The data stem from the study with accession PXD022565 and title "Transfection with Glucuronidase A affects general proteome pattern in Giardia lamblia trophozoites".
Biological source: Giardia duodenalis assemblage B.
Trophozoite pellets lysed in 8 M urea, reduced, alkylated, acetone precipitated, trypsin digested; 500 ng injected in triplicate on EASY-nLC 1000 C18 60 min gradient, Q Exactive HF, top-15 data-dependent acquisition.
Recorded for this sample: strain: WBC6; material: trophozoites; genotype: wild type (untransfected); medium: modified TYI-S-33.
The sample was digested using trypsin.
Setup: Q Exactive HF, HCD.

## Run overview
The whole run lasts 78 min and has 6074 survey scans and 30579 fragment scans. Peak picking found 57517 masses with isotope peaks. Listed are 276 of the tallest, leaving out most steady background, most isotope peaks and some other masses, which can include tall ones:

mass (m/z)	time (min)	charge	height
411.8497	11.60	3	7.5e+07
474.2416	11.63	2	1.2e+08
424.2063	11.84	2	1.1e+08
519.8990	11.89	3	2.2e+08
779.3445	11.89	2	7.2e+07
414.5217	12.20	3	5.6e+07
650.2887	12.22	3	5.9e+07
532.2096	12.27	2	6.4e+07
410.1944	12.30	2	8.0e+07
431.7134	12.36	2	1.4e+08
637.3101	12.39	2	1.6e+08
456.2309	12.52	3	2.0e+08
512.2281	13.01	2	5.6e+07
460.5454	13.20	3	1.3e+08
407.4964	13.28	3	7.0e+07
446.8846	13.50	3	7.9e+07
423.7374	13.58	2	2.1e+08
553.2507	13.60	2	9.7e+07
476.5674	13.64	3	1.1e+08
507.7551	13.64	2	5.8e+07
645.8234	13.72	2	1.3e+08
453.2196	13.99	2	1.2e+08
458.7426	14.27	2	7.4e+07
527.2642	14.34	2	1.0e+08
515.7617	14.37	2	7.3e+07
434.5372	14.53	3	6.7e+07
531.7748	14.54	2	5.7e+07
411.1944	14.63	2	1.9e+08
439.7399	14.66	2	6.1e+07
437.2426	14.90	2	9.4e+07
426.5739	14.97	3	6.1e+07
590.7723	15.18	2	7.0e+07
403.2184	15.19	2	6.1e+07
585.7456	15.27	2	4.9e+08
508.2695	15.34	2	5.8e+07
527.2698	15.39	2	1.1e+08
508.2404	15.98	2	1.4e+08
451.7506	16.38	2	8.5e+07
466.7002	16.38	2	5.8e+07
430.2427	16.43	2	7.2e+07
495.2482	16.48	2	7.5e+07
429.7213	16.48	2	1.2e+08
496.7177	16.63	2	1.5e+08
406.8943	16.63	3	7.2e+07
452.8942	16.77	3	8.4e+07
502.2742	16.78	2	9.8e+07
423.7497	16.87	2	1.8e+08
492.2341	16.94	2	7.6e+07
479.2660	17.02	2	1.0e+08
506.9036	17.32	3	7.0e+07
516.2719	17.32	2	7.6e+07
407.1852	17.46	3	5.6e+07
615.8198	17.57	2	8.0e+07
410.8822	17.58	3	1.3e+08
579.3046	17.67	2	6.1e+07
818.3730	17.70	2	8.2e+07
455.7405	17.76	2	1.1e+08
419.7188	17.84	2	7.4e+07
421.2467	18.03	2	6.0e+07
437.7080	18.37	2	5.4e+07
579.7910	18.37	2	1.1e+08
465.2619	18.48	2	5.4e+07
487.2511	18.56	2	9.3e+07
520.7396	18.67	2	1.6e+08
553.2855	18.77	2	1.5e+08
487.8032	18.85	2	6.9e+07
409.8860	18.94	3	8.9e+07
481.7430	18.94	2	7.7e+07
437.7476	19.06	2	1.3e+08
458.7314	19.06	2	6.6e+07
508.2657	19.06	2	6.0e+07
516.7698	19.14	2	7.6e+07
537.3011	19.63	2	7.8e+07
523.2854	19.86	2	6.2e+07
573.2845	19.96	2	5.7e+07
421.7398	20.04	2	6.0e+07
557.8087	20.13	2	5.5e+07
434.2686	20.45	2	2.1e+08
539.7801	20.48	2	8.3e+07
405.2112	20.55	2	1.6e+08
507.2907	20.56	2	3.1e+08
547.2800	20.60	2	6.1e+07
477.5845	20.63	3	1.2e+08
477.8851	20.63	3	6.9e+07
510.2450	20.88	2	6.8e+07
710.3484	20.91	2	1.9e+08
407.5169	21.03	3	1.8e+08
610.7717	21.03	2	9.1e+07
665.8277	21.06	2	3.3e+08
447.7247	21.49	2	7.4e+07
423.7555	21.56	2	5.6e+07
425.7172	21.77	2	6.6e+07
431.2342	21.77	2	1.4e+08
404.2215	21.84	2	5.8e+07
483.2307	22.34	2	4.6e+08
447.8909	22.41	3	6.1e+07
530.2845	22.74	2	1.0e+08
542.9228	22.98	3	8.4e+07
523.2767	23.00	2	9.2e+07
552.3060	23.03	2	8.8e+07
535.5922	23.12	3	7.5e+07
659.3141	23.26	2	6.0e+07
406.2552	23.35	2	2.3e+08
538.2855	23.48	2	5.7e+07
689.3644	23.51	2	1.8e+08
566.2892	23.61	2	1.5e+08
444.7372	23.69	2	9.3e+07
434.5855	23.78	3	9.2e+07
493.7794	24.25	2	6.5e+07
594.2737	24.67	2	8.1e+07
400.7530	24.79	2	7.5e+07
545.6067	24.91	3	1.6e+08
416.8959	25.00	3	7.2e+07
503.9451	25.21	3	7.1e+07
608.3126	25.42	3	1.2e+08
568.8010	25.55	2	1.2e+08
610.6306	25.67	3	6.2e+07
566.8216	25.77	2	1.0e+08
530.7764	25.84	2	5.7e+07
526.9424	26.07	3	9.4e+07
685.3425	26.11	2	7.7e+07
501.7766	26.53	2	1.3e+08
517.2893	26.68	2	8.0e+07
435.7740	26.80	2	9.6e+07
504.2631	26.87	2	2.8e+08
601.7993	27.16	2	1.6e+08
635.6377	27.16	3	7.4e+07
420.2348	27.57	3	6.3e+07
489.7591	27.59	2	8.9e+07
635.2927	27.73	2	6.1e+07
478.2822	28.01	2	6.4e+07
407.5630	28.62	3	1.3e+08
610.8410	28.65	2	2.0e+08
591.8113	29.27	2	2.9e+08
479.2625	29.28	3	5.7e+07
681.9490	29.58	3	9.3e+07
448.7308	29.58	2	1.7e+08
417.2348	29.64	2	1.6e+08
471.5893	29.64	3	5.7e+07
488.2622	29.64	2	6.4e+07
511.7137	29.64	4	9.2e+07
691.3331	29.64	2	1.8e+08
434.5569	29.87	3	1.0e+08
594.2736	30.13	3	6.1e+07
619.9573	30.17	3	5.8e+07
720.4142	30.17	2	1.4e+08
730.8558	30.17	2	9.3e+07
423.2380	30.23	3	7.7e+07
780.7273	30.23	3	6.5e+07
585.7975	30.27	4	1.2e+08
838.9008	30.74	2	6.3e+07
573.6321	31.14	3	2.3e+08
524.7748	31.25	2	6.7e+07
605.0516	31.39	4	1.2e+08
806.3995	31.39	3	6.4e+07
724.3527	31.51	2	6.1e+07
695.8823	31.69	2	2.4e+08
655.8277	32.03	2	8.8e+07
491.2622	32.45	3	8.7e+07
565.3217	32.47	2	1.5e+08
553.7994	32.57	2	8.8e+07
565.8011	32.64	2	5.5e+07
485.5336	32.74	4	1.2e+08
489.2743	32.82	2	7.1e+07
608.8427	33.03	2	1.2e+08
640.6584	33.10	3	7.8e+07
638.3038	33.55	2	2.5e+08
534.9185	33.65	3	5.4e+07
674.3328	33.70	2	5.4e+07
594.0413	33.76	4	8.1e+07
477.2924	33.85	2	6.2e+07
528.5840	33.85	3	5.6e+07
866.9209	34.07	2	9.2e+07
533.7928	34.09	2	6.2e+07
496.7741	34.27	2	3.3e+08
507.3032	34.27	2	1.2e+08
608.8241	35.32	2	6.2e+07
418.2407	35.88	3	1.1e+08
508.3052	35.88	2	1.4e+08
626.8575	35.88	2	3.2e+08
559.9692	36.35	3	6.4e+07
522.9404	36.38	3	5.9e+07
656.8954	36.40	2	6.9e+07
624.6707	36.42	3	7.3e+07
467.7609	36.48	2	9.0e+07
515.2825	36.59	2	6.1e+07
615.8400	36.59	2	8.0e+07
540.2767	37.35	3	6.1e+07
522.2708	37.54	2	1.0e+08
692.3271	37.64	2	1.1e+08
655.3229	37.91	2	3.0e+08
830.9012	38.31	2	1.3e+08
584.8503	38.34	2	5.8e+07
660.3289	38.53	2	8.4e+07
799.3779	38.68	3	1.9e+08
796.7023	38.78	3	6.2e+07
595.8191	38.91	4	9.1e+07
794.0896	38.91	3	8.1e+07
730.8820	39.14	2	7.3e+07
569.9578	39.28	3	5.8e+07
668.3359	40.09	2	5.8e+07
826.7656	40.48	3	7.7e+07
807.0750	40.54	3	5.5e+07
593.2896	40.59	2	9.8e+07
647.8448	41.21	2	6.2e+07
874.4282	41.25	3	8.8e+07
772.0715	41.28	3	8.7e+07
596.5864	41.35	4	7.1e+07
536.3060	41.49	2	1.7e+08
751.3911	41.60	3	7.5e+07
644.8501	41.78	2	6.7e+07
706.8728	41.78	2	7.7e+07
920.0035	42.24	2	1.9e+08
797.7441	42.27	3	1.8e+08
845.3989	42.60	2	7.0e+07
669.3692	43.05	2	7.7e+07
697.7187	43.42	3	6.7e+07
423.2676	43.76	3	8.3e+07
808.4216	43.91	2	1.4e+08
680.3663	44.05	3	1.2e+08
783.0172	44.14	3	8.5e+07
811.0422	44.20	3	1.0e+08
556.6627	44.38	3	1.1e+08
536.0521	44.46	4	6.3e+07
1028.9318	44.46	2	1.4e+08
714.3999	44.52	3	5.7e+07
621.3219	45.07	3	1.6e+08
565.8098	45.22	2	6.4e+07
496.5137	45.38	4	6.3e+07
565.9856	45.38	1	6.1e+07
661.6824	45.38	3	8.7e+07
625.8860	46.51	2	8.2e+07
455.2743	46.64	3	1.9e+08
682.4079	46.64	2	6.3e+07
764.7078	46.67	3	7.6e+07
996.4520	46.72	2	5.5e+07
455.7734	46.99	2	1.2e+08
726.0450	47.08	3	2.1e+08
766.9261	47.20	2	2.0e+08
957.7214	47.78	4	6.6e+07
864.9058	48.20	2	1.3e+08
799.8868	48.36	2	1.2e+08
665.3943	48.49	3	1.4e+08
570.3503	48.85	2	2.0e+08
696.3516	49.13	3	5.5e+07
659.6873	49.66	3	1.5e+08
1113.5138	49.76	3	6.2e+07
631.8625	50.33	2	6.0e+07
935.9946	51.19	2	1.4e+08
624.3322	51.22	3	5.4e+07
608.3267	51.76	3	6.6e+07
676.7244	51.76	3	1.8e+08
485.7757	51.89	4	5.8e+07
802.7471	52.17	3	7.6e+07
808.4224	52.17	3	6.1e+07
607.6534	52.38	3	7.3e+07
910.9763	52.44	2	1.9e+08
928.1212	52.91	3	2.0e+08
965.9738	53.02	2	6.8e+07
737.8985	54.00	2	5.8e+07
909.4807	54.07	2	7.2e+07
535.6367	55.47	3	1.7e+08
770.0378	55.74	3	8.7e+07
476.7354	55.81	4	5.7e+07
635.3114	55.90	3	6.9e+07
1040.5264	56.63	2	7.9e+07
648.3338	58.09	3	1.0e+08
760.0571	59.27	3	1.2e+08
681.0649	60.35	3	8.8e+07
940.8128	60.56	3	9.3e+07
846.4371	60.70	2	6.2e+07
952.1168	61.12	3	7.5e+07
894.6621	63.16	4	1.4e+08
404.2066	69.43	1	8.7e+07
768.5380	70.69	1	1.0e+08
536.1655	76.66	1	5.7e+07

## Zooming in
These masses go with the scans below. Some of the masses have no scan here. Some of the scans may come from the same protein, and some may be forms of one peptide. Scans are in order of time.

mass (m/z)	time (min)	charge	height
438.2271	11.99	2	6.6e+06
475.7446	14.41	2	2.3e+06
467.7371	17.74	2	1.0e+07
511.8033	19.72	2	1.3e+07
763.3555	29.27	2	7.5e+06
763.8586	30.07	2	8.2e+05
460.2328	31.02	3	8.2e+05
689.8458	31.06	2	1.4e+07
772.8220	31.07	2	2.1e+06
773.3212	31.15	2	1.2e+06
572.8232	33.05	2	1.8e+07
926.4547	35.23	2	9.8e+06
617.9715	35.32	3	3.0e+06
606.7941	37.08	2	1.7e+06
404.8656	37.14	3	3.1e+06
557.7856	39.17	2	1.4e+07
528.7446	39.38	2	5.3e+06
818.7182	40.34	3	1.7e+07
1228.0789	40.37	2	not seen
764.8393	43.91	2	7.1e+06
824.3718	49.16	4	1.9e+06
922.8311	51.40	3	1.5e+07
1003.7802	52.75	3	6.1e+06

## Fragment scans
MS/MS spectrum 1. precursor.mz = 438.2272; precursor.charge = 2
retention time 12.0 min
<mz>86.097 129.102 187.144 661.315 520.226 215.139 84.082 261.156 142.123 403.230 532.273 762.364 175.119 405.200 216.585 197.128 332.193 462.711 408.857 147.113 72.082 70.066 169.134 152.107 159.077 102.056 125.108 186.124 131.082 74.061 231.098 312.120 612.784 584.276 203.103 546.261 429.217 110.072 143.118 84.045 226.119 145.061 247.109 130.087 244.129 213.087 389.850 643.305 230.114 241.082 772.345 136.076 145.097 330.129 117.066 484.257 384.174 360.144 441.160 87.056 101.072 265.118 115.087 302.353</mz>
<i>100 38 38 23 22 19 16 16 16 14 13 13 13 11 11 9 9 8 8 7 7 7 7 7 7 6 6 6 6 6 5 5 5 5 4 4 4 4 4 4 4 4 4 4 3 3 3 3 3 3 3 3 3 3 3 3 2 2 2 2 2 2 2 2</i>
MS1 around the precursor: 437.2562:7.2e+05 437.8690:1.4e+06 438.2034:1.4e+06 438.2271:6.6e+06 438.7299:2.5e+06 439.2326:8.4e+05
Best hit: LTEEAANK - 99%
Annotation: [(74.061, "T immonium"), (84.045, "E-H2O immonium"), (84.082, "K-NH3 immonium"), (86.097, "L/I immonium"), (87.056, "N immonium"), (102.056, "E immonium"), (129.102, "y1-H2O+"), (130.087, "y1-NH3+"), (147.113, "y1+"), (187.144, "a2+"), (197.128, "b2-H2O+"), (203.103, "internal TE-CO"), (213.087, "internal TE-H2O"), (215.139, "b2+"), (231.098, "internal TE"), (244.129, "y2-NH3+"), (261.156, "y2+"), (312.120, "internal EEA-H2O"), (330.129, "internal EEA"), (332.193, "y3+"), (403.230, "y4+"), (532.273, "y5+"), (643.305, "y6-H2O+"), (661.315, "y6+"), (762.364, "y7+")]

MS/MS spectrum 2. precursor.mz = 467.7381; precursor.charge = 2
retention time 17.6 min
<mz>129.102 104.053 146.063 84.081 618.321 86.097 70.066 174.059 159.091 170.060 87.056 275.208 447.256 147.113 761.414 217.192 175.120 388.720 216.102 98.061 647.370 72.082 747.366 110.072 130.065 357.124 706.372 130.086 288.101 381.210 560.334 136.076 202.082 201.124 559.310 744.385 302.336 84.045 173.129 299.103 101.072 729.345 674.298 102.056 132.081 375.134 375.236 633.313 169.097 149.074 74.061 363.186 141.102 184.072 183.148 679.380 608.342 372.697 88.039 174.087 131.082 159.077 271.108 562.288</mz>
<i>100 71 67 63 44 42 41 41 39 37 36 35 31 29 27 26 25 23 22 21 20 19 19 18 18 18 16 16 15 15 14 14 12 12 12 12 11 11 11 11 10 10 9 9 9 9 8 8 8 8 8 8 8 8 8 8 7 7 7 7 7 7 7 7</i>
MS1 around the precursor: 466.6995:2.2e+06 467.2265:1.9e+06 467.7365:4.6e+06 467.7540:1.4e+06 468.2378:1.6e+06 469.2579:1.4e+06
Best hit: (+42.01)-MNSIGDKK - 99%
Annotation: [(84.081, "K-NH3 immonium"), (86.097, "L/I immonium"), (87.056, "N immonium"), (88.039, "D immonium"), (104.053, "M immonium"), (129.102, "y1-H2O+"), (130.086, "y1-NH3+"), (146.063, "a1+"), (147.113, "y1+"), (174.059, "b1+"), (275.208, "y2+"), (288.101, "b2+"), (357.124, "b3-H2O+"), (372.697, "y7-NH3++"), (375.134, "b3+"), (381.210, "y7++"), (447.256, "y4+"), (560.334, "y5+"), (647.370, "y6+"), (744.385, "y7-NH3+"), (761.414, "y7+")]

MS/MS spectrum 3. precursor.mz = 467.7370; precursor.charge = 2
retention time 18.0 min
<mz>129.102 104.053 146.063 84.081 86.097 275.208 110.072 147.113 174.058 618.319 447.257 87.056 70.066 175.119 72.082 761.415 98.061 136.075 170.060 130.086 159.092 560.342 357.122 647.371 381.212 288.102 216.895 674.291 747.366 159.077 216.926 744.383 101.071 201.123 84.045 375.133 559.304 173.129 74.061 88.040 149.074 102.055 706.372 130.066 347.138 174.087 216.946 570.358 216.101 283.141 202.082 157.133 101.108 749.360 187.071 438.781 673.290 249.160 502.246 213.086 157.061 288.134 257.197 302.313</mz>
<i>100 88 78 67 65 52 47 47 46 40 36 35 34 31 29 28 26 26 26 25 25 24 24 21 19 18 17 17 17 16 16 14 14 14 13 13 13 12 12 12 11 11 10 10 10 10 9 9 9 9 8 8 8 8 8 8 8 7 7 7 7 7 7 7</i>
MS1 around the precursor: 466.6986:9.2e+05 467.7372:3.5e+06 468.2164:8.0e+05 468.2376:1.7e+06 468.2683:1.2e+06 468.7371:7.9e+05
The same precursor as scan 2 and at about the same time. Recurring here: that scan's b3+, y1+, y2+, y4+, y5+, y6+, y7+ and y7++.
Best hit: (+42.01)-MNSIGDKK - 99%
Annotation: [(84.081, "K-NH3 immonium"), (86.097, "L/I immonium"), (87.056, "N immonium"), (88.040, "D immonium"), (101.108, "K immonium"), (104.053, "M immonium"), (129.102, "y1-H2O+"), (130.086, "y1-NH3+"), (146.063, "a1+"), (147.113, "y1+"), (173.129, "internal SI-CO"), (174.058, "b1+"), (174.087, "internal NS-CO"), (201.123, "internal SI"), (202.082, "internal NS"), (257.197, "y2-H2O+"), (275.208, "y2+"), (288.102, "b2+"), (347.138, "a3+"), (357.122, "b3-H2O+"), (375.133, "b3+"), (381.212, "y7++"), (447.257, "y4+"), (560.342, "y5+"), (647.371, "y6+"), (744.383, "y7-NH3+"), (761.415, "y7+")]

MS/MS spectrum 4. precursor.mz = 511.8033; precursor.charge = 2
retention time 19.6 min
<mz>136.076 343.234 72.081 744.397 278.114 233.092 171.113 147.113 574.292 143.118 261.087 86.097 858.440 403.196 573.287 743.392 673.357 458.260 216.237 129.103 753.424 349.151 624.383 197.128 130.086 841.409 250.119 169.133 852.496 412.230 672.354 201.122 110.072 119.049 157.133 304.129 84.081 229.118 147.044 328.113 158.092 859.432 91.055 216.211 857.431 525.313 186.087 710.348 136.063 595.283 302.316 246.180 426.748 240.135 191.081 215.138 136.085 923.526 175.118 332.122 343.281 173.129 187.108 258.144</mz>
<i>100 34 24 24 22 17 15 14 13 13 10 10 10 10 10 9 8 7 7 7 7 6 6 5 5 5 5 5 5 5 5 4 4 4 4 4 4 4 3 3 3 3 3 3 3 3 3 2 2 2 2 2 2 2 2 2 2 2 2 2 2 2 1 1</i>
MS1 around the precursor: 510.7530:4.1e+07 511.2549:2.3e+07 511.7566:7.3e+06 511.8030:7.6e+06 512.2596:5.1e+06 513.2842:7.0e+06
Best hit: VAVEVLHQK - 99%
Annotation: [(72.081, "V immonium"), (84.081, "K-NH3 immonium"), (86.097, "L/I immonium"), (110.072, "H immonium"), (129.103, "y1-H2O+"), (130.086, "y1-NH3+"), (143.118, "a2+"), (147.113, "y1+"), (171.113, "b2+"), (258.144, "y2-NH3+"), (412.230, "y3+"), (426.748, "y7++"), (525.313, "y4+"), (624.383, "y5+"), (753.424, "y6+"), (852.496, "y7+"), (923.526, "y8+")]
Further peaks fit a co-eluting peptide: YNAVDDPVK (2+), giving y2+ 246.180, b2+ 278.114, y3+ 343.234, b3+ 349.151, y4+ 458.260, y5+ 573.287, y6+ 672.354, y7+ 743.392, y8+ 857.431

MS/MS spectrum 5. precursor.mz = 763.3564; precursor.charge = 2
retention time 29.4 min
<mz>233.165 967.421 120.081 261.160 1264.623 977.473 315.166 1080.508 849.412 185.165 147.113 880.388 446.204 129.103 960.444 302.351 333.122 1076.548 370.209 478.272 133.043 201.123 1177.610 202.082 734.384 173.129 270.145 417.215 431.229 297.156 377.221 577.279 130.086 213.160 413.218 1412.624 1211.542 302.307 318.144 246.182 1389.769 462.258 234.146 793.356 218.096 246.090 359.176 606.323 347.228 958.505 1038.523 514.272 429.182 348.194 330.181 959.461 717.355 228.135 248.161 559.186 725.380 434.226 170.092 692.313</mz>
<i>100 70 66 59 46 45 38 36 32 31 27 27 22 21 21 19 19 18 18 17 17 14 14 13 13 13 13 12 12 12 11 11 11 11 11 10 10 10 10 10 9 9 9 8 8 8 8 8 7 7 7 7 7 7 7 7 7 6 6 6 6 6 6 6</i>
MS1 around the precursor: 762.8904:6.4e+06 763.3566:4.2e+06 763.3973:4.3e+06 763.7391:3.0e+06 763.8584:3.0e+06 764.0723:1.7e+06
Best hit: ISNMISSTDDDISK - 50% or ISNMLSSTDDDISK - 50%
The I/L forms fit the peaks equally well.
Annotation, taking the likeliest candidate: [(129.103, "y1-H2O+"), (130.086, "y1-NH3+"), (147.113, "y1+"), (173.129, "a2+"), (201.123, "b2+"), (234.146, "y2+"), (297.156, "b3-H2O+"), (315.166, "b3+"), (333.122, "internal SNM"), (347.228, "y3+"), (359.176, "internal NMI"), (429.182, "b4-NH3+"), (446.204, "b4+"), (462.258, "y4+"), (577.279, "y5+"), (692.313, "y6+"), (793.356, "y7+"), (880.388, "y8+"), (967.421, "y9+"), (1080.508, "y10+"), (1211.542, "y11+"), (1412.624, "y13+")]
Further peaks fit a co-eluting peptide: IFSTVQDQQTMVK (2+), giving y2+ 246.182, b2+ 261.160, b3+ 348.194, y3+ 377.221, y4+ 478.272, y5+ 606.323, y6+ 734.384, y7+ 849.412, y8+ 977.473, y11+ 1264.623

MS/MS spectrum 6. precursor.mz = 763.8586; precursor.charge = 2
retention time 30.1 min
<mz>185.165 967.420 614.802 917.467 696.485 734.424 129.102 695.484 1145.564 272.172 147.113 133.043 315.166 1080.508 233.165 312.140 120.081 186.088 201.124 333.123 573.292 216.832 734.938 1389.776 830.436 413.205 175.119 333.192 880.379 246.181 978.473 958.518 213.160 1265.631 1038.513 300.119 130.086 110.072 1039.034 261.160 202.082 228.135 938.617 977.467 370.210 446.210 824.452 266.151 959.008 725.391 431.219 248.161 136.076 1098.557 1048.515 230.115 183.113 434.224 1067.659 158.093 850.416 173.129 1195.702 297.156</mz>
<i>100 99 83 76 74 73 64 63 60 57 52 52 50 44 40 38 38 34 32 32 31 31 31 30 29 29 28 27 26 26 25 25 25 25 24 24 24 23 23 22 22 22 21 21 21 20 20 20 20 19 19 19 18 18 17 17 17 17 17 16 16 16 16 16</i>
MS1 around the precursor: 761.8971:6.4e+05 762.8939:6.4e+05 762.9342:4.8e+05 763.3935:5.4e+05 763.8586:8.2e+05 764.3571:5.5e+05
Best hit: ISNMISSTDDDISK isolated at M+1 - 45% or ISNMLSSTDDDISK isolated at M+1 - 45%
The I/L forms fit the peaks equally well.
Annotation, taking the likeliest candidate: [(129.102, "y1-H2O+"), (130.086, "y1-NH3+"), (147.113, "y1+"), (173.129, "a2+"), (183.113, "b2-H2O+"), (201.124, "b2+"), (297.156, "b3-H2O+"), (315.166, "b3+"), (446.210, "b4+"), (880.379, "y8+"), (967.420, "y9+"), (1080.508, "y10+")]

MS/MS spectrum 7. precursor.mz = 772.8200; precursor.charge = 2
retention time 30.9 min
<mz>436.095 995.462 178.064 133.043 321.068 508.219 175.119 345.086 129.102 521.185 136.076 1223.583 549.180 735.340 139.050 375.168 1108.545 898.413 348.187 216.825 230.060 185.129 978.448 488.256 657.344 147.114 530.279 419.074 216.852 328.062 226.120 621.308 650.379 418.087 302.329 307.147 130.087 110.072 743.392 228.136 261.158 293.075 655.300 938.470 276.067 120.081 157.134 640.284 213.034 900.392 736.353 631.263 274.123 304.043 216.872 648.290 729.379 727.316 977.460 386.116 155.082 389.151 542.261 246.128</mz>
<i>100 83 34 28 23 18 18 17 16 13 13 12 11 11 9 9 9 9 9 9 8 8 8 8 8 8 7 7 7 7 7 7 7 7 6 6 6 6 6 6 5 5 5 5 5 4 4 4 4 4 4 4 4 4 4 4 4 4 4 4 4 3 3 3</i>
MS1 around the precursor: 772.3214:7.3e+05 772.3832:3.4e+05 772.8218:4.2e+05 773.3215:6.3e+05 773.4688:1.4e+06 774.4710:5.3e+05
Best hit: C(+57.02)C(+57.02)DLPYNLC(+57.02)SNK isolated at M+1 - 99%
Annotation: [(129.102, "y1-H2O+"), (130.087, "y1-NH3+"), (133.043, "a1+"), (136.076, "Y immonium"), (147.114, "y1+"), (228.136, "internal NL"), (246.128, "internal LC(+57.02)-CO"), (261.158, "y2+"), (274.123, "internal LC(+57.02)"), (276.067, "internal C(+57.02)D"), (293.075, "a2+"), (321.068, "b2+"), (348.187, "y3+"), (375.168, "internal PYN"), (389.151, "internal C(+57.02)DL"), (418.087, "b3-H2O+"), (436.095, "b3+"), (508.219, "y4+"), (521.185, "a4+"), (549.180, "b4+"), (621.308, "y5+"), (735.340, "y6+"), (898.413, "y7+"), (977.460, "y8-H2O+"), (978.448, "y8-NH3+"), (995.462, "y8+"), (1108.545, "y9+"), (1223.583, "y10+")]

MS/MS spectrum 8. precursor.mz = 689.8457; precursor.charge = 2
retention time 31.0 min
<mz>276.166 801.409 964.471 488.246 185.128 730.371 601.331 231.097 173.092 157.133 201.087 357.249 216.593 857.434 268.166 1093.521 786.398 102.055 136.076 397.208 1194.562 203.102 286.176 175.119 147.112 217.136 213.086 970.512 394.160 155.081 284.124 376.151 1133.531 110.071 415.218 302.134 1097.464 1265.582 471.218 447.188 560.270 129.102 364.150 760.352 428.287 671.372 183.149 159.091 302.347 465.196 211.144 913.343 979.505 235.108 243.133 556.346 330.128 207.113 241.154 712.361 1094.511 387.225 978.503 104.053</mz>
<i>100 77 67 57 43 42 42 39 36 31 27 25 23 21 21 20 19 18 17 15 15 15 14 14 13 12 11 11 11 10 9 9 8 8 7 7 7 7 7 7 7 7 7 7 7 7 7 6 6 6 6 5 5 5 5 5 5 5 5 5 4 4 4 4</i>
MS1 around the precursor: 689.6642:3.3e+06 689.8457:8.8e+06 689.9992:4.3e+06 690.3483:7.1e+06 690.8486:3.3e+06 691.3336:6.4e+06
Best hit: LATEYAELPDTR - 99%
Annotation: [(102.055, "E immonium"), (136.076, "Y immonium"), (155.081, "internal AT-H2O"), (157.133, "a2+"), (173.092, "internal AT"), (175.119, "y1+"), (183.149, "internal LP-CO"), (185.128, "b2+"), (203.102, "internal TE-CO"), (207.113, "internal YA-CO"), (211.144, "internal LP"), (213.086, "internal PD"), (231.097, "internal TE"), (235.108, "internal YA"), (243.133, "internal EL"), (268.166, "b3-H2O+"), (276.166, "y2+"), (284.124, "internal ATE-H2O"), (286.176, "b3+"), (302.134, "internal ATE"), (364.150, "internal EYA"), (376.151, "internal TEY-H2O"), (387.225, "a4+"), (394.160, "internal TEY"), (397.208, "b4-H2O+"), (415.218, "b4+"), (465.196, "internal ATEY"), (471.218, "y4-NH3+"), (488.246, "y4+"), (560.270, "b5-H2O+"), (601.331, "y5+"), (712.361, "y6-H2O+"), (730.371, "y6+"), (760.352, "b7-H2O+"), (801.409, "y7+"), (964.471, "y8+"), (1093.521, "y9+"), (1194.562, "y10+")]
Further peaks fit a co-eluting peptide: AEEMNSHNLAIADDQAPIK (3+), giving y1+ 147.112, b2+ 201.087, b3+ 330.128, y3+ 357.249, y4+ 428.287, y5+ 556.346, y6+ 671.372, y7+ 786.398, y8+ 857.434, b8+ 913.343, b10+ 1097.464

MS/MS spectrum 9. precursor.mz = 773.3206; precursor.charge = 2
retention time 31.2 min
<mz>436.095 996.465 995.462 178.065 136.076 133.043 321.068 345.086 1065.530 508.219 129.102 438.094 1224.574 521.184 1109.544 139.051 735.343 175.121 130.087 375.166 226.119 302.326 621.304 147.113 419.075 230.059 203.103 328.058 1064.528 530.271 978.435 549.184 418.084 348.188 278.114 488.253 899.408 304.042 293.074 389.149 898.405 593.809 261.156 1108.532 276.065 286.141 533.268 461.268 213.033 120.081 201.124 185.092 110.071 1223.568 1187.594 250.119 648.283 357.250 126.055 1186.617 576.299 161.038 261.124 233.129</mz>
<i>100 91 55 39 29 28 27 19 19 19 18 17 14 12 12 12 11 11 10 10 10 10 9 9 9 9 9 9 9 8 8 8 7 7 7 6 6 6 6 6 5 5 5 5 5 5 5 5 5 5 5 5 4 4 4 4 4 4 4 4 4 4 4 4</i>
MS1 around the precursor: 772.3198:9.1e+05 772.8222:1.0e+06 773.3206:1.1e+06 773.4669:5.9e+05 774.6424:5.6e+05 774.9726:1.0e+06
Best hit: C(+57.02)C(+57.02)DLPYNLC(+57.02)SNK isolated at M+2 - 99%
Annotation: [(129.102, "y1-H2O+"), (130.087, "y1-NH3+"), (133.043, "a1+"), (136.076, "Y immonium"), (147.113, "y1+"), (233.129, "internal PY-CO"), (250.119, "internal YN-CO"), (261.124, "internal PY"), (261.156, "y2+"), (276.065, "internal C(+57.02)D"), (278.114, "internal YN"), (293.074, "a2+"), (321.068, "b2+"), (348.188, "y3+"), (375.166, "internal PYN"), (389.149, "internal C(+57.02)DL"), (418.084, "b3-H2O+"), (436.095, "b3+"), (488.253, "internal LPYN"), (508.219, "y4+"), (521.184, "a4+"), (549.184, "b4+"), (621.304, "y5+"), (648.283, "internal PYNLC(+57.02)"), (735.343, "y6+"), (898.405, "y7+"), (899.408, "y7+ isotope"), (978.435, "y8-NH3+"), (995.462, "y8+"), (996.465, "y8+ isotope"), (1223.568, "y10+"), (1224.574, "y10+ isotope")]

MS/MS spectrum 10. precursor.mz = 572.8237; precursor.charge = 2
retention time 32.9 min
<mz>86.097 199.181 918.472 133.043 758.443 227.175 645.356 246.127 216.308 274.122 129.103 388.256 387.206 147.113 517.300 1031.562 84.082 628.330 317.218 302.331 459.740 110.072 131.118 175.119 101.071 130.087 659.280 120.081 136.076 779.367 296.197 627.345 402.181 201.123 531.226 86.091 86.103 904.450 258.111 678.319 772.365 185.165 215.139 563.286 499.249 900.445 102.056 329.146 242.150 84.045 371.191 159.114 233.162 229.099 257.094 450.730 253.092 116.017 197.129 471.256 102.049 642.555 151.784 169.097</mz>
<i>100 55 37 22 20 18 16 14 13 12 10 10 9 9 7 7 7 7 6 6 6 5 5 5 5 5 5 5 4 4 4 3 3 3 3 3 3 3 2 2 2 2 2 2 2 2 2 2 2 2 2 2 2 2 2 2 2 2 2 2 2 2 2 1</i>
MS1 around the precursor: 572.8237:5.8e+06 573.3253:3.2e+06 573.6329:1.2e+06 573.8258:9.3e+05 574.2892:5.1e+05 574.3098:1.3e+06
Best hit: ILC(+57.02)IQEAGIK - 99%
Annotation: [(84.045, "E-H2O immonium"), (84.082, "K-NH3 immonium"), (86.097, "L/I immonium"), (101.071, "Q immonium"), (102.056, "E immonium"), (129.103, "y1-H2O+"), (130.087, "y1-NH3+"), (133.043, "C(cam) immonium"), (147.113, "y1+"), (199.181, "a2+"), (227.175, "b2+"), (242.150, "internal IQ"), (246.127, "internal LC(+57.02)-CO"), (258.111, "internal QE"), (274.122, "internal LC(+57.02)"), (317.218, "y3+"), (329.146, "internal QEA"), (371.191, "internal IQE"), (387.206, "b3+"), (388.256, "y4+"), (402.181, "internal C(+57.02)IQ"), (450.730, "y8-H2O++"), (459.740, "y8++"), (517.300, "y5+"), (531.226, "internal C(+57.02)IQE"), (627.345, "y6-H2O+"), (628.330, "y6-NH3+"), (645.356, "y6+"), (758.443, "y7+"), (918.472, "y8+"), (1031.562, "y9+")]

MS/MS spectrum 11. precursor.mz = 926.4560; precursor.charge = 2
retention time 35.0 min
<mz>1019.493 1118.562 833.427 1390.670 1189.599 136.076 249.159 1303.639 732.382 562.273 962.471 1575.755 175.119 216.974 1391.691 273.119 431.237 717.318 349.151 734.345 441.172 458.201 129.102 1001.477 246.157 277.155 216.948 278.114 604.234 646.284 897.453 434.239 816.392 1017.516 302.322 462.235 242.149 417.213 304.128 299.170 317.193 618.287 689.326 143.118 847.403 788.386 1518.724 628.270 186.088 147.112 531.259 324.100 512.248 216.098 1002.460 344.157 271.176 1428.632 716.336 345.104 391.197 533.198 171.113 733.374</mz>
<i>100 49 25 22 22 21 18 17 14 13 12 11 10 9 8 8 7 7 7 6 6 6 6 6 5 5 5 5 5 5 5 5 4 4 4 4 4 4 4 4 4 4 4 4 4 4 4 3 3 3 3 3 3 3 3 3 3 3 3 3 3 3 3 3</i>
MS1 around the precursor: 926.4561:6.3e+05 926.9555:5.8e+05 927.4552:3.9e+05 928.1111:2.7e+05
Best hit: LYGGASNAVGETGLMNAAR - 99%
Annotation: [(136.076, "Y immonium"), (143.118, "internal AV-CO"), (171.113, "internal AV"), (175.119, "y1+"), (186.088, "internal NA"), (216.098, "internal GAS"), (246.157, "y2+"), (249.159, "a2+"), (273.119, "internal ASN"), (277.155, "b2+"), (278.114, "internal YGG"), (317.193, "y3+"), (344.157, "internal ASNA"), (349.151, "internal YGGA"), (391.197, "b4+"), (431.237, "y4+"), (434.239, "a5+"), (462.235, "b5+"), (531.259, "b6-H2O+"), (562.273, "y5+"), (646.284, "b7-NH3+"), (716.336, "b8-H2O+"), (717.318, "b8-NH3+"), (732.382, "y7+"), (734.345, "b8+"), (788.386, "y17++"), (816.392, "b9-NH3+"), (962.471, "y9+"), (1001.477, "b11-H2O+"), (1002.460, "b11-NH3+"), (1118.562, "y11+"), (1189.599, "y12+"), (1303.639, "y13+"), (1390.670, "y14+"), (1518.724, "y16+"), (1575.755, "y17+")]

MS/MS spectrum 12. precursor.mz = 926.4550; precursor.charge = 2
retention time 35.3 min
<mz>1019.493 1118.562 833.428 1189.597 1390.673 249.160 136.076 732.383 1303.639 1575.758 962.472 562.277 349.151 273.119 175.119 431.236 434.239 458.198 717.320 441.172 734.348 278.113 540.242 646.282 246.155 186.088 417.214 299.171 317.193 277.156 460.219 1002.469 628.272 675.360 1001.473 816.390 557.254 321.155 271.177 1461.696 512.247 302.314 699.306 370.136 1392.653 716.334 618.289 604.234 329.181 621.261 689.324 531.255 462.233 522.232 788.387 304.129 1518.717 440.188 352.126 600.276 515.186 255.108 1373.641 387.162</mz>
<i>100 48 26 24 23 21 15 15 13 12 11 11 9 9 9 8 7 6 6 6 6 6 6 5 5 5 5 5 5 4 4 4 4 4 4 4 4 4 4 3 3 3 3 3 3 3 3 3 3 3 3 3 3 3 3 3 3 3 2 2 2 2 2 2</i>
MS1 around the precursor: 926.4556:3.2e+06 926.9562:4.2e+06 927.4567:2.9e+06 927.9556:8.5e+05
The same precursor as scan 11 and at about the same time. The peaks in common include that scan's y9+, y11+, y12+, y13+, y14+, y16+, y17+ and y17++.
Best hit: LYGGASNAVGETGLMNAAR - 99%
Annotation: [(136.076, "Y immonium"), (175.119, "y1+"), (186.088, "internal NA"), (246.155, "y2+"), (249.160, "a2+"), (255.108, "internal ASN-H2O"), (273.119, "internal ASN"), (277.156, "b2+"), (278.113, "internal YGG"), (317.193, "y3+"), (349.151, "internal YGGA"), (431.236, "y4+"), (434.239, "a5+"), (462.233, "b5+"), (531.255, "b6-H2O+"), (562.277, "y5+"), (646.282, "b7-NH3+"), (675.360, "y6+"), (716.334, "b8-H2O+"), (717.320, "b8-NH3+"), (732.383, "y7+"), (734.348, "b8+"), (788.387, "y17++"), (816.390, "b9-NH3+"), (962.472, "y9+"), (1001.473, "b11-H2O+"), (1002.469, "b11-H2O+ isotope"), (1118.562, "y11+"), (1189.597, "y12+"), (1303.639, "y13+"), (1373.641, "y14-NH3+"), (1390.673, "y14+"), (1461.696, "y15+"), (1518.717, "y16+"), (1575.758, "y17+")]

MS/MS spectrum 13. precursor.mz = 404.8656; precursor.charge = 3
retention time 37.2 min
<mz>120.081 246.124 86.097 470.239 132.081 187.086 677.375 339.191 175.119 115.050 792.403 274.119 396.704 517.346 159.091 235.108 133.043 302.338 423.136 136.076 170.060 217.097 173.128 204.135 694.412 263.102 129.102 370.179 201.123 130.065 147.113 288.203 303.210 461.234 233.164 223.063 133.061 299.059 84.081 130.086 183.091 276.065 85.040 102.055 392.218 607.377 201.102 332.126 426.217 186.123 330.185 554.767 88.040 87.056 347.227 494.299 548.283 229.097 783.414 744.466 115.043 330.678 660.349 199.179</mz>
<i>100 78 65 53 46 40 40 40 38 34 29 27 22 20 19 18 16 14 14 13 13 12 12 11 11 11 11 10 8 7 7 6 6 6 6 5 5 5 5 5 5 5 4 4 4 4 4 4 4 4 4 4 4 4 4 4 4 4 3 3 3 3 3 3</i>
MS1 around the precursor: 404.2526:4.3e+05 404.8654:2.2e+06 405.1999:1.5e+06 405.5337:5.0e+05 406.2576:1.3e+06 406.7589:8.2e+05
Best hit: SWFDC(+57.02)ITKR - 99%
Annotation: [(84.081, "K-NH3 immonium"), (86.097, "L/I immonium"), (88.040, "D immonium"), (120.081, "F immonium"), (133.043, "C(cam) immonium"), (159.091, "W immonium"), (175.119, "y1+"), (235.108, "internal FD-CO"), (246.124, "a2+"), (263.102, "internal FD"), (274.119, "b2+"), (276.065, "internal DC(+57.02)"), (303.210, "y2+"), (330.185, "y5-H2O++"), (330.678, "y5-NH3++"), (339.191, "y5++"), (396.704, "y6++"), (423.136, "internal FDC(+57.02)"), (461.234, "y7-H2O++"), (470.239, "y7++"), (517.346, "y4+"), (554.767, "y8-NH3++"), (660.349, "y5-NH3+"), (677.375, "y5+"), (792.403, "y6+")]
Further peaks fit a co-eluting peptide: LSLFTVK (2+), giving y1+ 147.113, b2+ 201.123, y3+ 347.227, y4+ 494.299, y5+ 607.377, y6+ 694.412

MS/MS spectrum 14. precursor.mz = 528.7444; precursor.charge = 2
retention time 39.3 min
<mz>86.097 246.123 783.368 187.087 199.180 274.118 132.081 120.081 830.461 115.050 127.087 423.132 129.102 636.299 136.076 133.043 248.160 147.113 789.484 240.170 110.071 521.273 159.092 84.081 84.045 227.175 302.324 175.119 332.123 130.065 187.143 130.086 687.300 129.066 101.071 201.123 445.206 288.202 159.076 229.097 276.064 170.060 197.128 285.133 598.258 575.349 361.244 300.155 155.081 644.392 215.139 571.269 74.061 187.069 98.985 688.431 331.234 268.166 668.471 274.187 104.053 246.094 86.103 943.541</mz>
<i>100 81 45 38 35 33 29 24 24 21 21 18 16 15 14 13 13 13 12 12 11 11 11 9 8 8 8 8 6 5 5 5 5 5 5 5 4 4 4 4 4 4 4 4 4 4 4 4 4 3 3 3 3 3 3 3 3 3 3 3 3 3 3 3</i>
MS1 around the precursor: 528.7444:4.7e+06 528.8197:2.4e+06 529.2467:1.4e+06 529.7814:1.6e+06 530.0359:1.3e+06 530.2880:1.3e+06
Relative to scan 13, this peptide measures about 156.10 Da lighter. The peaks in common include that scan's b2+. Moved by the same mass: that scan's y2+ to 147.113 (y1+ here), y4+ to 361.244 (y3+ here), y5+ to 521.273 (y4+ here), y6+ to 636.299 (y5+ here).
Best hit: SWFDC(+57.02)ITK - 99%
Annotation: [(74.061, "T immonium"), (84.081, "K-NH3 immonium"), (86.097, "L/I immonium"), (120.081, "F immonium"), (129.102, "y1-H2O+"), (130.086, "y1-NH3+"), (133.043, "C(cam) immonium"), (147.113, "y1+"), (159.092, "W immonium"), (187.143, "internal IT-CO"), (197.128, "internal IT-H2O"), (215.139, "internal IT"), (246.123, "a2+"), (248.160, "y2+"), (274.118, "b2+"), (276.064, "internal DC(+57.02)"), (361.244, "y3+"), (423.132, "internal FDC(+57.02)"), (521.273, "y4+"), (636.299, "y5+"), (783.368, "y6+")]

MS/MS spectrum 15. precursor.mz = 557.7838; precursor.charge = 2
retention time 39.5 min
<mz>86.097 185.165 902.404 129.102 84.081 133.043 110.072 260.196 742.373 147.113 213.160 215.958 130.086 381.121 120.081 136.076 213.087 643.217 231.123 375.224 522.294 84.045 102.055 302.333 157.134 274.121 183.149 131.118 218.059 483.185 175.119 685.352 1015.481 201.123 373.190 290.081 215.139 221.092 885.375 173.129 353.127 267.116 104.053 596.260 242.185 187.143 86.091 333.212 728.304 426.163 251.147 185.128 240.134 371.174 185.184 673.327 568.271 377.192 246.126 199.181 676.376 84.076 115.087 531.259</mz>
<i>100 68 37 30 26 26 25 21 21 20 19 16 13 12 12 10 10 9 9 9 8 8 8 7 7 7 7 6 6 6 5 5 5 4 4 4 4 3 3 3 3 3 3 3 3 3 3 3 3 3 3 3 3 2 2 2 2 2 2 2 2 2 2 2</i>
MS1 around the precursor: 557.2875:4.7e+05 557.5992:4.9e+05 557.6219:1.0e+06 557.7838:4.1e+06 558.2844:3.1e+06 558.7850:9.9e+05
Best hit: VLC(+57.02)GYFDLK - 99%
Annotation: [(84.081, "K-NH3 immonium"), (86.097, "L/I immonium"), (120.081, "F immonium"), (129.102, "y1-H2O+"), (130.086, "y1-NH3+"), (133.043, "C(cam) immonium"), (136.076, "Y immonium"), (147.113, "y1+"), (185.165, "a2+"), (213.160, "b2+"), (218.059, "internal C(+57.02)G"), (221.092, "internal GY"), (242.185, "y2-H2O+"), (246.126, "internal LC(+57.02)-CO"), (260.196, "y2+"), (274.121, "internal LC(+57.02)"), (373.190, "b3+"), (375.224, "y3+"), (381.121, "internal C(+57.02)GY"), (426.163, "internal YFD"), (483.185, "internal GYFD"), (522.294, "y4+"), (685.352, "y5+"), (742.373, "y6+"), (885.375, "y7-NH3+"), (902.404, "y7+"), (1015.481, "y8+")]

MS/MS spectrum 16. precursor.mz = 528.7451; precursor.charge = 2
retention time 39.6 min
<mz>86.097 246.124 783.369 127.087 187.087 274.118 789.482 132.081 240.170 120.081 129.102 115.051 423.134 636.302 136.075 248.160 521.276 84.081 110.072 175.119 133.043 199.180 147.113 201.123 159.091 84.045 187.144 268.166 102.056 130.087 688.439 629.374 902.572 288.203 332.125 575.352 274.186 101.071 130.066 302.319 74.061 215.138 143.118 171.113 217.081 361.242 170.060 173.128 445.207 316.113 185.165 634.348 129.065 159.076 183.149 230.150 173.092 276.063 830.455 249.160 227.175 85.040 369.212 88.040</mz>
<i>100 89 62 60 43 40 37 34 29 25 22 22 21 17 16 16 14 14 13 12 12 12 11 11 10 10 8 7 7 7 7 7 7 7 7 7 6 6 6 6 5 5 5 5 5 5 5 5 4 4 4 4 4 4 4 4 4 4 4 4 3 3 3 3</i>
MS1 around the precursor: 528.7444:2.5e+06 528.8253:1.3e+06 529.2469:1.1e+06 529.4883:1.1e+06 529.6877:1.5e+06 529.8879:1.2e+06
The same precursor as scan 14 and at about the same time. Shared peaks include that scan's b2+, y1+, y2+, y3+, y4+, y5+ and y6+.
Best hit: SWFDC(+57.02)ITK - 99%
Annotation: [(74.061, "T immonium"), (84.081, "K-NH3 immonium"), (86.097, "L/I immonium"), (88.040, "D immonium"), (120.081, "F immonium"), (129.102, "y1-H2O+"), (130.087, "y1-NH3+"), (133.043, "C(cam) immonium"), (147.113, "y1+"), (159.091, "W immonium"), (187.144, "internal IT-CO"), (215.138, "internal IT"), (230.150, "y2-H2O+"), (246.124, "a2+"), (248.160, "y2+"), (274.118, "b2+"), (276.063, "internal DC(+57.02)"), (361.242, "y3+"), (423.134, "internal FDC(+57.02)"), (521.276, "y4+"), (636.302, "y5+"), (783.369, "y6+")]

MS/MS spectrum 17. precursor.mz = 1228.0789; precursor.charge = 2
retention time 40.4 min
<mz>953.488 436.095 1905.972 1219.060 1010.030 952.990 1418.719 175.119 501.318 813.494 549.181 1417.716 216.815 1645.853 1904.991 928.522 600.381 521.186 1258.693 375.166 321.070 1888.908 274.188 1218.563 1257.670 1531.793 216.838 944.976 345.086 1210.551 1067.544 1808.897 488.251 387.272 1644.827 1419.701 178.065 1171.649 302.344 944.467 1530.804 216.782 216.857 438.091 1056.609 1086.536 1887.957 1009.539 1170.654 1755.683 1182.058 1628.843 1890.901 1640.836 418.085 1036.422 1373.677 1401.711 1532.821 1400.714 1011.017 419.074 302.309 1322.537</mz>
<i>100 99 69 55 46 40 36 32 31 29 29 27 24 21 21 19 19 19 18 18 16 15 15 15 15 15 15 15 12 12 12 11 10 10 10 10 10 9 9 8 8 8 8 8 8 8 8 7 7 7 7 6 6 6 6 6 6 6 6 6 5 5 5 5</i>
Best hit: C(+57.02)C(+57.02)DLPYNLC(+57.02)SN(+0.98)KDNVVNIVR isolated at M+1 - 90%
Annotation: [(175.119, "y1+"), (274.188, "y2+"), (321.070, "b2+"), (375.166, "internal PYN"), (387.272, "y3+"), (418.085, "b3-H2O+"), (436.095, "b3+"), (488.251, "internal LPYN"), (501.318, "y4+"), (521.186, "a4+"), (549.181, "b4+"), (600.381, "y5+"), (813.494, "y7+"), (928.522, "y8+"), (944.467, "y16-H2O++"), (944.976, "y16-NH3++"), (953.488, "y16++"), (1010.030, "y17++"), (1036.422, "b8+"), (1056.609, "y9+"), (1067.544, "y18++"), (1171.649, "y10+"), (1218.563, "p-H2O++"), (1219.060, "p-NH3++"), (1258.693, "y11+"), (1400.714, "y12-H2O+"), (1401.711, "y12-H2O+ isotope"), (1418.719, "y12+"), (1531.793, "y13+"), (1645.853, "y14+"), (1755.683, "b14+"), (1808.897, "y15+"), (1887.957, "y16-H2O+"), (1888.908, "y16-NH3+"), (1905.972, "y16+")]

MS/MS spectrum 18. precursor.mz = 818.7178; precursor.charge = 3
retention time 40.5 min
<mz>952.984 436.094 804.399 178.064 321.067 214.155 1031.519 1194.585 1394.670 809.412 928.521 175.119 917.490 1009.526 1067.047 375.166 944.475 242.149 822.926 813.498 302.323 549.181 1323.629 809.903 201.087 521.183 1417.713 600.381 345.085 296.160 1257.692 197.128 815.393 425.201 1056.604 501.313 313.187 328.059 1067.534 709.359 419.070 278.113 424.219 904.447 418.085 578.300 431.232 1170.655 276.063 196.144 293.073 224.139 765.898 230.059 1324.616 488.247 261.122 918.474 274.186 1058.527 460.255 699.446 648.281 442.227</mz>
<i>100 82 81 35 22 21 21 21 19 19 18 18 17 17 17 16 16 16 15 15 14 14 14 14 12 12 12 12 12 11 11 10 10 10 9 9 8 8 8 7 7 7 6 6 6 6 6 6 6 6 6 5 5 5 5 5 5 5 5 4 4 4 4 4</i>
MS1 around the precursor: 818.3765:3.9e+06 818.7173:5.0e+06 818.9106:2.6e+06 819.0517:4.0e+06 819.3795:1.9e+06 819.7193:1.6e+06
Best hit: C(+57.02)C(+57.02)DLPYNLC(+57.02)SNKDNVVNIVR isolated at M+1 - 99%
Annotation: [(175.119, "y1+"), (261.122, "internal PY"), (274.186, "y2+"), (276.063, "internal C(+57.02)D"), (278.113, "internal YN"), (293.073, "a2+"), (313.187, "internal NVV"), (321.067, "b2+"), (375.166, "internal PYN"), (418.085, "b3-H2O+"), (436.094, "b3+"), (488.247, "internal LPYN"), (501.313, "y4+"), (521.183, "a4+"), (549.181, "b4+"), (600.381, "y5+"), (648.281, "internal PYNLC(+57.02)"), (699.446, "y6+"), (709.359, "y12++"), (765.898, "y13++"), (813.498, "y7+"), (822.926, "y14++"), (904.447, "y15++"), (928.521, "y8+"), (944.475, "y16-NH3++"), (952.984, "y16++"), (1009.526, "y17++"), (1056.604, "y9+"), (1058.527, "y18-NH3++"), (1067.047, "y18++"), (1170.655, "y10+"), (1257.692, "y11+"), (1417.713, "y12+")]

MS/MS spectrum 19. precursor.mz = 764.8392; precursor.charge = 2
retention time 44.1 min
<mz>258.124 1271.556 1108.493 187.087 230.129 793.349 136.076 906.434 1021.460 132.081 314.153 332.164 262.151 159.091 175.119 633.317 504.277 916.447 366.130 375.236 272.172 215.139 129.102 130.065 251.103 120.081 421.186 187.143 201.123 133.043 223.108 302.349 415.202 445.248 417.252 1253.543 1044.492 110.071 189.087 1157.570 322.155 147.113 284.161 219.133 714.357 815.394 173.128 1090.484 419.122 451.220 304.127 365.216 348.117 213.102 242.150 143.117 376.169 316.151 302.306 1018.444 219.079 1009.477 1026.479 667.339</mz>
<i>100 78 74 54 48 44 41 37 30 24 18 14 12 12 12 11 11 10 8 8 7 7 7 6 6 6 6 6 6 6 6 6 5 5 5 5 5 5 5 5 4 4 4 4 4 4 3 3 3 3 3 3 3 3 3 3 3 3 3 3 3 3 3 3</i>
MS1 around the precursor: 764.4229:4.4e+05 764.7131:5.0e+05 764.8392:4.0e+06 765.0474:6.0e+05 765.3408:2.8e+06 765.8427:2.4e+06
Best hit: AWYSDIC(+57.02)EEISR - 99%
Annotation: [(133.043, "C(cam) immonium"), (136.076, "Y immonium"), (159.091, "W immonium"), (173.128, "internal IS-CO"), (175.119, "y1+"), (201.123, "internal IS"), (223.108, "internal YS-CO"), (230.129, "a2+"), (251.103, "internal YS"), (258.124, "b2+"), (262.151, "y2+"), (316.151, "internal SDI"), (348.117, "internal YSD-H2O"), (366.130, "internal YSD"), (375.236, "y3+"), (419.122, "internal C(+57.02)EE"), (421.186, "b3+"), (504.277, "y4+"), (633.317, "y5+"), (793.349, "y6+"), (906.434, "y7+"), (1021.460, "y8+"), (1090.484, "y9-H2O+"), (1108.493, "y9+"), (1253.543, "y10-H2O+"), (1271.556, "y10+")]

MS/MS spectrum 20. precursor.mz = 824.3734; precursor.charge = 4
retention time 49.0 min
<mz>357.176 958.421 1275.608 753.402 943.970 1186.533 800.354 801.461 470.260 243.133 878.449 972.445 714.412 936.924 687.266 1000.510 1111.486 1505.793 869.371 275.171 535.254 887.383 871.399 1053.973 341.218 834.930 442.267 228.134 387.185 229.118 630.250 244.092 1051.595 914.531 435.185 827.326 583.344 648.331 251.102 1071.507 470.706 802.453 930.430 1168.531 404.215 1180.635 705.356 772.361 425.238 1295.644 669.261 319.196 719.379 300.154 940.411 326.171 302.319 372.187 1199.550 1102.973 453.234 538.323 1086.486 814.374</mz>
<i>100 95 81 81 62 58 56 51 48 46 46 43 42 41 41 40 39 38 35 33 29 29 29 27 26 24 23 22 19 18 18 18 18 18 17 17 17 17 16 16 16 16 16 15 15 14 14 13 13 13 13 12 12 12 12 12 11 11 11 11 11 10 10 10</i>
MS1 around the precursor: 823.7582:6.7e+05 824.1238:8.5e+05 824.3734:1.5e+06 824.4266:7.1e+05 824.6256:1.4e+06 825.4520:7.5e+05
Best hit: ERDNDGLSALDYAMNNTHPAC(+57.02)VEAIMEAGK isolated at M+2 - 99%
Annotation: [(229.118, "internal LD"), (275.171, "y3+"), (300.154, "internal ALD"), (387.185, "y4-NH3+"), (404.215, "y4+"), (470.706, "b9-H2O++"), (535.254, "y5+"), (630.250, "b5+"), (669.261, "b6-H2O+"), (687.266, "b6+"), (719.379, "y7+"), (772.361, "a7+"), (800.354, "b7+"), (814.374, "y15++"), (869.371, "b8-H2O+"), (871.399, "y16++"), (887.383, "b8+"), (930.430, "a9+"), (936.924, "y17++"), (940.411, "b9-H2O+"), (958.421, "b9+"), (972.445, "y18++"), (1053.973, "y19++"), (1071.507, "b10+"), (1102.973, "y20-NH3++"), (1111.486, "y20++"), (1168.531, "b11-H2O+"), (1186.533, "b11+"), (1275.608, "y12+")]

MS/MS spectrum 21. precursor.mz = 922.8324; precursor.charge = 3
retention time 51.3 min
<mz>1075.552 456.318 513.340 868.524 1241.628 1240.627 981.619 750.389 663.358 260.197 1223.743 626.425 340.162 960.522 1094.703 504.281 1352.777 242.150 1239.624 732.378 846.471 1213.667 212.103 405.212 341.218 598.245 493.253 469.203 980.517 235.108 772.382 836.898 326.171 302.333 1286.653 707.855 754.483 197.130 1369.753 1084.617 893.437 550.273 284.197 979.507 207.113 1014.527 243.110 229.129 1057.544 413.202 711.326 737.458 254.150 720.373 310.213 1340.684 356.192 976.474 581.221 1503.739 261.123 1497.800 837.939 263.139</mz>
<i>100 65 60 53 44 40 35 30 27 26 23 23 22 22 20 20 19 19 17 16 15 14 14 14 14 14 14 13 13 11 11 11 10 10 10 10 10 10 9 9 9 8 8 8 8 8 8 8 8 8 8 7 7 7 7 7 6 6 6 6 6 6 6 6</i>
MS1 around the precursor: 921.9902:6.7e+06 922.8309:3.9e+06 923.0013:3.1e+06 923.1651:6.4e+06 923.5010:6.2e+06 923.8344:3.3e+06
Best hit: VGQAHGISPLDPNQEELLNQLGPVLK - 99%
Annotation: [(197.130, "internal PV"), (212.103, "internal PN"), (242.150, "internal QL"), (243.110, "internal NQ"), (254.150, "internal GPV"), (260.197, "y2+"), (310.213, "internal PVL"), (326.171, "internal PLD"), (340.162, "internal PNQ"), (341.218, "internal LLN"), (356.192, "b4+"), (413.202, "internal SPLD"), (456.318, "y4+"), (469.203, "internal PNQE"), (493.253, "b5+"), (513.340, "y5+"), (550.273, "b6+"), (598.245, "internal PNQEE"), (626.425, "y6+"), (663.358, "b7+"), (707.855, "b14++"), (711.326, "internal PNQEEL"), (732.378, "b8-H2O+"), (737.458, "y7-NH3+"), (750.389, "b8+"), (754.483, "y7+"), (772.382, "b15++"), (836.898, "b16++"), (846.471, "y15++"), (868.524, "y8+"), (893.437, "b17++"), (960.522, "b10+"), (981.619, "y9+"), (1057.544, "b11-H2O+"), (1075.552, "b11+"), (1094.703, "y10+"), (1223.743, "y11+"), (1286.653, "b13+"), (1352.777, "y12+")]

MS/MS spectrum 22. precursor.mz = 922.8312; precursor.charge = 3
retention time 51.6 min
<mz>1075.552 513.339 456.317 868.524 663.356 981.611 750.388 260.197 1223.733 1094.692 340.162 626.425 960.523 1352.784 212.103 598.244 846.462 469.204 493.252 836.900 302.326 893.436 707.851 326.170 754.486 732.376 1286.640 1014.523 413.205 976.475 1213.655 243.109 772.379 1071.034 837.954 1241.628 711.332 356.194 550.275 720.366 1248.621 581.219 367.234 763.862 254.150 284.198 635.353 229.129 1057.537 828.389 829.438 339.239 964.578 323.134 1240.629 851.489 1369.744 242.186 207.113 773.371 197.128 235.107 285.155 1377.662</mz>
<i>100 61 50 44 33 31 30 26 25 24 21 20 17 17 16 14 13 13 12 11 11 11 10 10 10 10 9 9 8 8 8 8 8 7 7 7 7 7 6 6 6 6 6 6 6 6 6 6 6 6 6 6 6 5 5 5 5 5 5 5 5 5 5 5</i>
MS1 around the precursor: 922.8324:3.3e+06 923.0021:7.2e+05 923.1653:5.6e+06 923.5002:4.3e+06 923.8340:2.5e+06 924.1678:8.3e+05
Same precursor as scan 21 and at about the same time. Recurring here: scan 21's y6+, y7+, y8+, y9+, y10+, y11+, y12+ and y15++.
Best hit: VGQAHGISPLDPNQEELLNQLGPVLK - 99%
Annotation: [(197.128, "internal PV"), (212.103, "internal PN"), (242.186, "y2-H2O+"), (243.109, "internal NQ"), (254.150, "internal GPV"), (260.197, "y2+"), (285.155, "b3+"), (326.170, "internal PLD"), (340.162, "internal PNQ"), (356.194, "b4+"), (367.234, "internal LGPV"), (413.205, "internal SPLD"), (456.317, "y4+"), (469.204, "internal PNQE"), (493.252, "b5+"), (513.339, "y5+"), (550.275, "b6+"), (598.244, "internal PNQEE"), (626.425, "y6+"), (663.356, "b7+"), (707.851, "b14++"), (711.332, "internal PNQEEL"), (732.376, "b8-H2O+"), (750.388, "b8+"), (754.486, "y7+"), (763.862, "b15-NH3++"), (772.379, "b15++"), (828.389, "b16-NH3++"), (829.438, "b9-H2O+"), (836.900, "b16++"), (837.954, "y15-NH3++"), (846.462, "y15++"), (851.489, "y8-NH3+"), (868.524, "y8+"), (893.436, "b17++"), (960.523, "b10+"), (964.578, "y9-NH3+"), (981.611, "y9+"), (1057.537, "b11-H2O+"), (1071.034, "b20++"), (1075.552, "b11+"), (1094.692, "y10+"), (1223.733, "y11+"), (1286.640, "b13+"), (1352.784, "y12+")]

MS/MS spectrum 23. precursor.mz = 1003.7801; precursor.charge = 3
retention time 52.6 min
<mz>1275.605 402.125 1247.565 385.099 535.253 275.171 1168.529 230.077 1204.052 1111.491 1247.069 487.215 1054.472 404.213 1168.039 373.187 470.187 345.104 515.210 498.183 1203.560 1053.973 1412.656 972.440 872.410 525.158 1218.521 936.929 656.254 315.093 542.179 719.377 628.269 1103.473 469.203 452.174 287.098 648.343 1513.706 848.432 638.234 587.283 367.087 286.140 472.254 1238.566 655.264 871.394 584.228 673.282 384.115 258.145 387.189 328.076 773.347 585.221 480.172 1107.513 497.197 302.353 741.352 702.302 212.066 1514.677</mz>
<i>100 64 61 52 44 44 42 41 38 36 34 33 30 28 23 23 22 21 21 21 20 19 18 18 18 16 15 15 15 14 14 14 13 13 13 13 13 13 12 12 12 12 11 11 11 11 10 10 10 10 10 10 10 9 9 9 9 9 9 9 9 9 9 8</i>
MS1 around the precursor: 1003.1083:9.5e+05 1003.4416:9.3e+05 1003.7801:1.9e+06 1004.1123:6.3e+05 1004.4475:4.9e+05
Best hit: DNDGLSALDYAMNNTHPAC(+57.02)VEAIMEAGK isolated at M+2 - 99%
Annotation: [(212.066, "b2-H2O+"), (230.077, "b2+"), (258.145, "y3-NH3+"), (275.171, "y3+"), (286.140, "internal DGL"), (287.098, "internal NDG"), (328.076, "b3-NH3+"), (345.104, "b3+"), (384.115, "b4-H2O+"), (385.099, "b4-NH3+"), (387.189, "y4-NH3+"), (402.125, "b4+"), (404.213, "y4+"), (487.215, "a5+"), (497.197, "b5-H2O+"), (498.183, "b5-NH3+"), (515.210, "b5+"), (535.253, "y5+"), (584.228, "b6-H2O+"), (585.221, "b6-NH3+"), (648.343, "y6+"), (655.264, "b7-H2O+"), (656.254, "b7-NH3+"), (673.282, "b7+"), (719.377, "y7+"), (848.432, "y8+"), (871.394, "y16++"), (936.929, "y17++"), (972.440, "y18++"), (1053.973, "y19++"), (1054.472, "y19++ isotope"), (1107.513, "y10+"), (1111.491, "y20++"), (1168.039, "y21++"), (1203.560, "y22++"), (1204.052, "y22++ isotope"), (1238.566, "y23-NH3++"), (1247.069, "y23++"), (1247.565, "y23++ isotope"), (1275.605, "y12+"), (1412.656, "y13+"), (1513.706, "y14+")]

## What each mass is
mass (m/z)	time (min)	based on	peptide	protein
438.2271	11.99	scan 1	LTEEAANK	Protein 21.1 (A0A132NZ59)
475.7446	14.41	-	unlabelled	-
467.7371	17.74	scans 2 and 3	(+42.01)-MNSIGDKK	Protein 21.1 (A0A132NZ59)
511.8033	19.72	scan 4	VAVEVLHQK	Protein 21.1 (A0A132NZ59)
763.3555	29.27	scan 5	ISNMISSTDDDISK (I or L uncertain)	Protein 21.1 (A0A132NZ59)
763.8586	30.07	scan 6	ISNMISSTDDDISK isolated at M+1 (I or L uncertain)	Protein 21.1 (A0A132NZ59)
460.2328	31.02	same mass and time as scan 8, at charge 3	LATEYAELPDTR	Protein 21.1 (A0A132NZ59)
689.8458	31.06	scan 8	LATEYAELPDTR	Protein 21.1 (A0A132NZ59)
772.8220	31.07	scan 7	C(+57.02)C(+57.02)DLPYNLC(+57.02)SNK isolated at M+1	Protein 21.1 (A0A132NZ59)
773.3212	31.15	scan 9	C(+57.02)C(+57.02)DLPYNLC(+57.02)SNK isolated at M+2	Protein 21.1 (A0A132NZ59)
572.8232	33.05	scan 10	ILC(+57.02)IQEAGIK	Protein 21.1 (A0A132NZ59)
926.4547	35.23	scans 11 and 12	LYGGASNAVGETGLMNAAR	Protein 21.1 (A0A132NZ59)
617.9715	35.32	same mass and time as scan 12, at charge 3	LYGGASNAVGETGLMNAAR	Protein 21.1 (A0A132NZ59)
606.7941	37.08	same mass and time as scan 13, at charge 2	SWFDC(+57.02)ITKR	Protein 21.1 (A0A132NZ59)
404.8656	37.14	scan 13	SWFDC(+57.02)ITKR	Protein 21.1 (A0A132NZ59)
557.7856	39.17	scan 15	VLC(+57.02)GYFDLK	Protein 21.1 (A0A132NZ59)
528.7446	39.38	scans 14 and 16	SWFDC(+57.02)ITK	Protein 21.1 (A0A132NZ59)
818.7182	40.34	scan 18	C(+57.02)C(+57.02)DLPYNLC(+57.02)SNKDNVVNIVR isolated at M+1	Protein 21.1 (A0A132NZ59)
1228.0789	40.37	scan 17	C(+57.02)C(+57.02)DLPYNLC(+57.02)SN(+0.98)KDNVVNIVR isolated at M+1	Protein 21.1 (A0A132NZ59)
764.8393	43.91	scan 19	AWYSDIC(+57.02)EEISR	Protein 21.1 (A0A132NZ59)
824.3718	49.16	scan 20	ERDNDGLSALDYAMNNTHPAC(+57.02)VEAIMEAGK isolated at M+2	Protein 21.1 (A0A132NZ59)
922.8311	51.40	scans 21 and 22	VGQAHGISPLDPNQEELLNQLGPVLK	Protein 21.1 (A0A132NZ59)
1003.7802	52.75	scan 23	DNDGLSALDYAMNNTHPAC(+57.02)VEAIMEAGK isolated at M+2	Protein 21.1 (A0A132NZ59)

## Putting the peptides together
- Scans 1, 2, 3, 4, 5, 6, 7, 8, 9, 10, 11, 12, 13, 14, 15, 16, 17, 18, 19, 20, 21, 22 and 23: 16 peptides of Protein 21.1 (QR46_0672, A0A132NZ59). These scans cover residues 13-29, 40-58, 67-76, 129-175, 194-205, 208-227, 248-273, 279-290 and 366-388 of its 937 residues.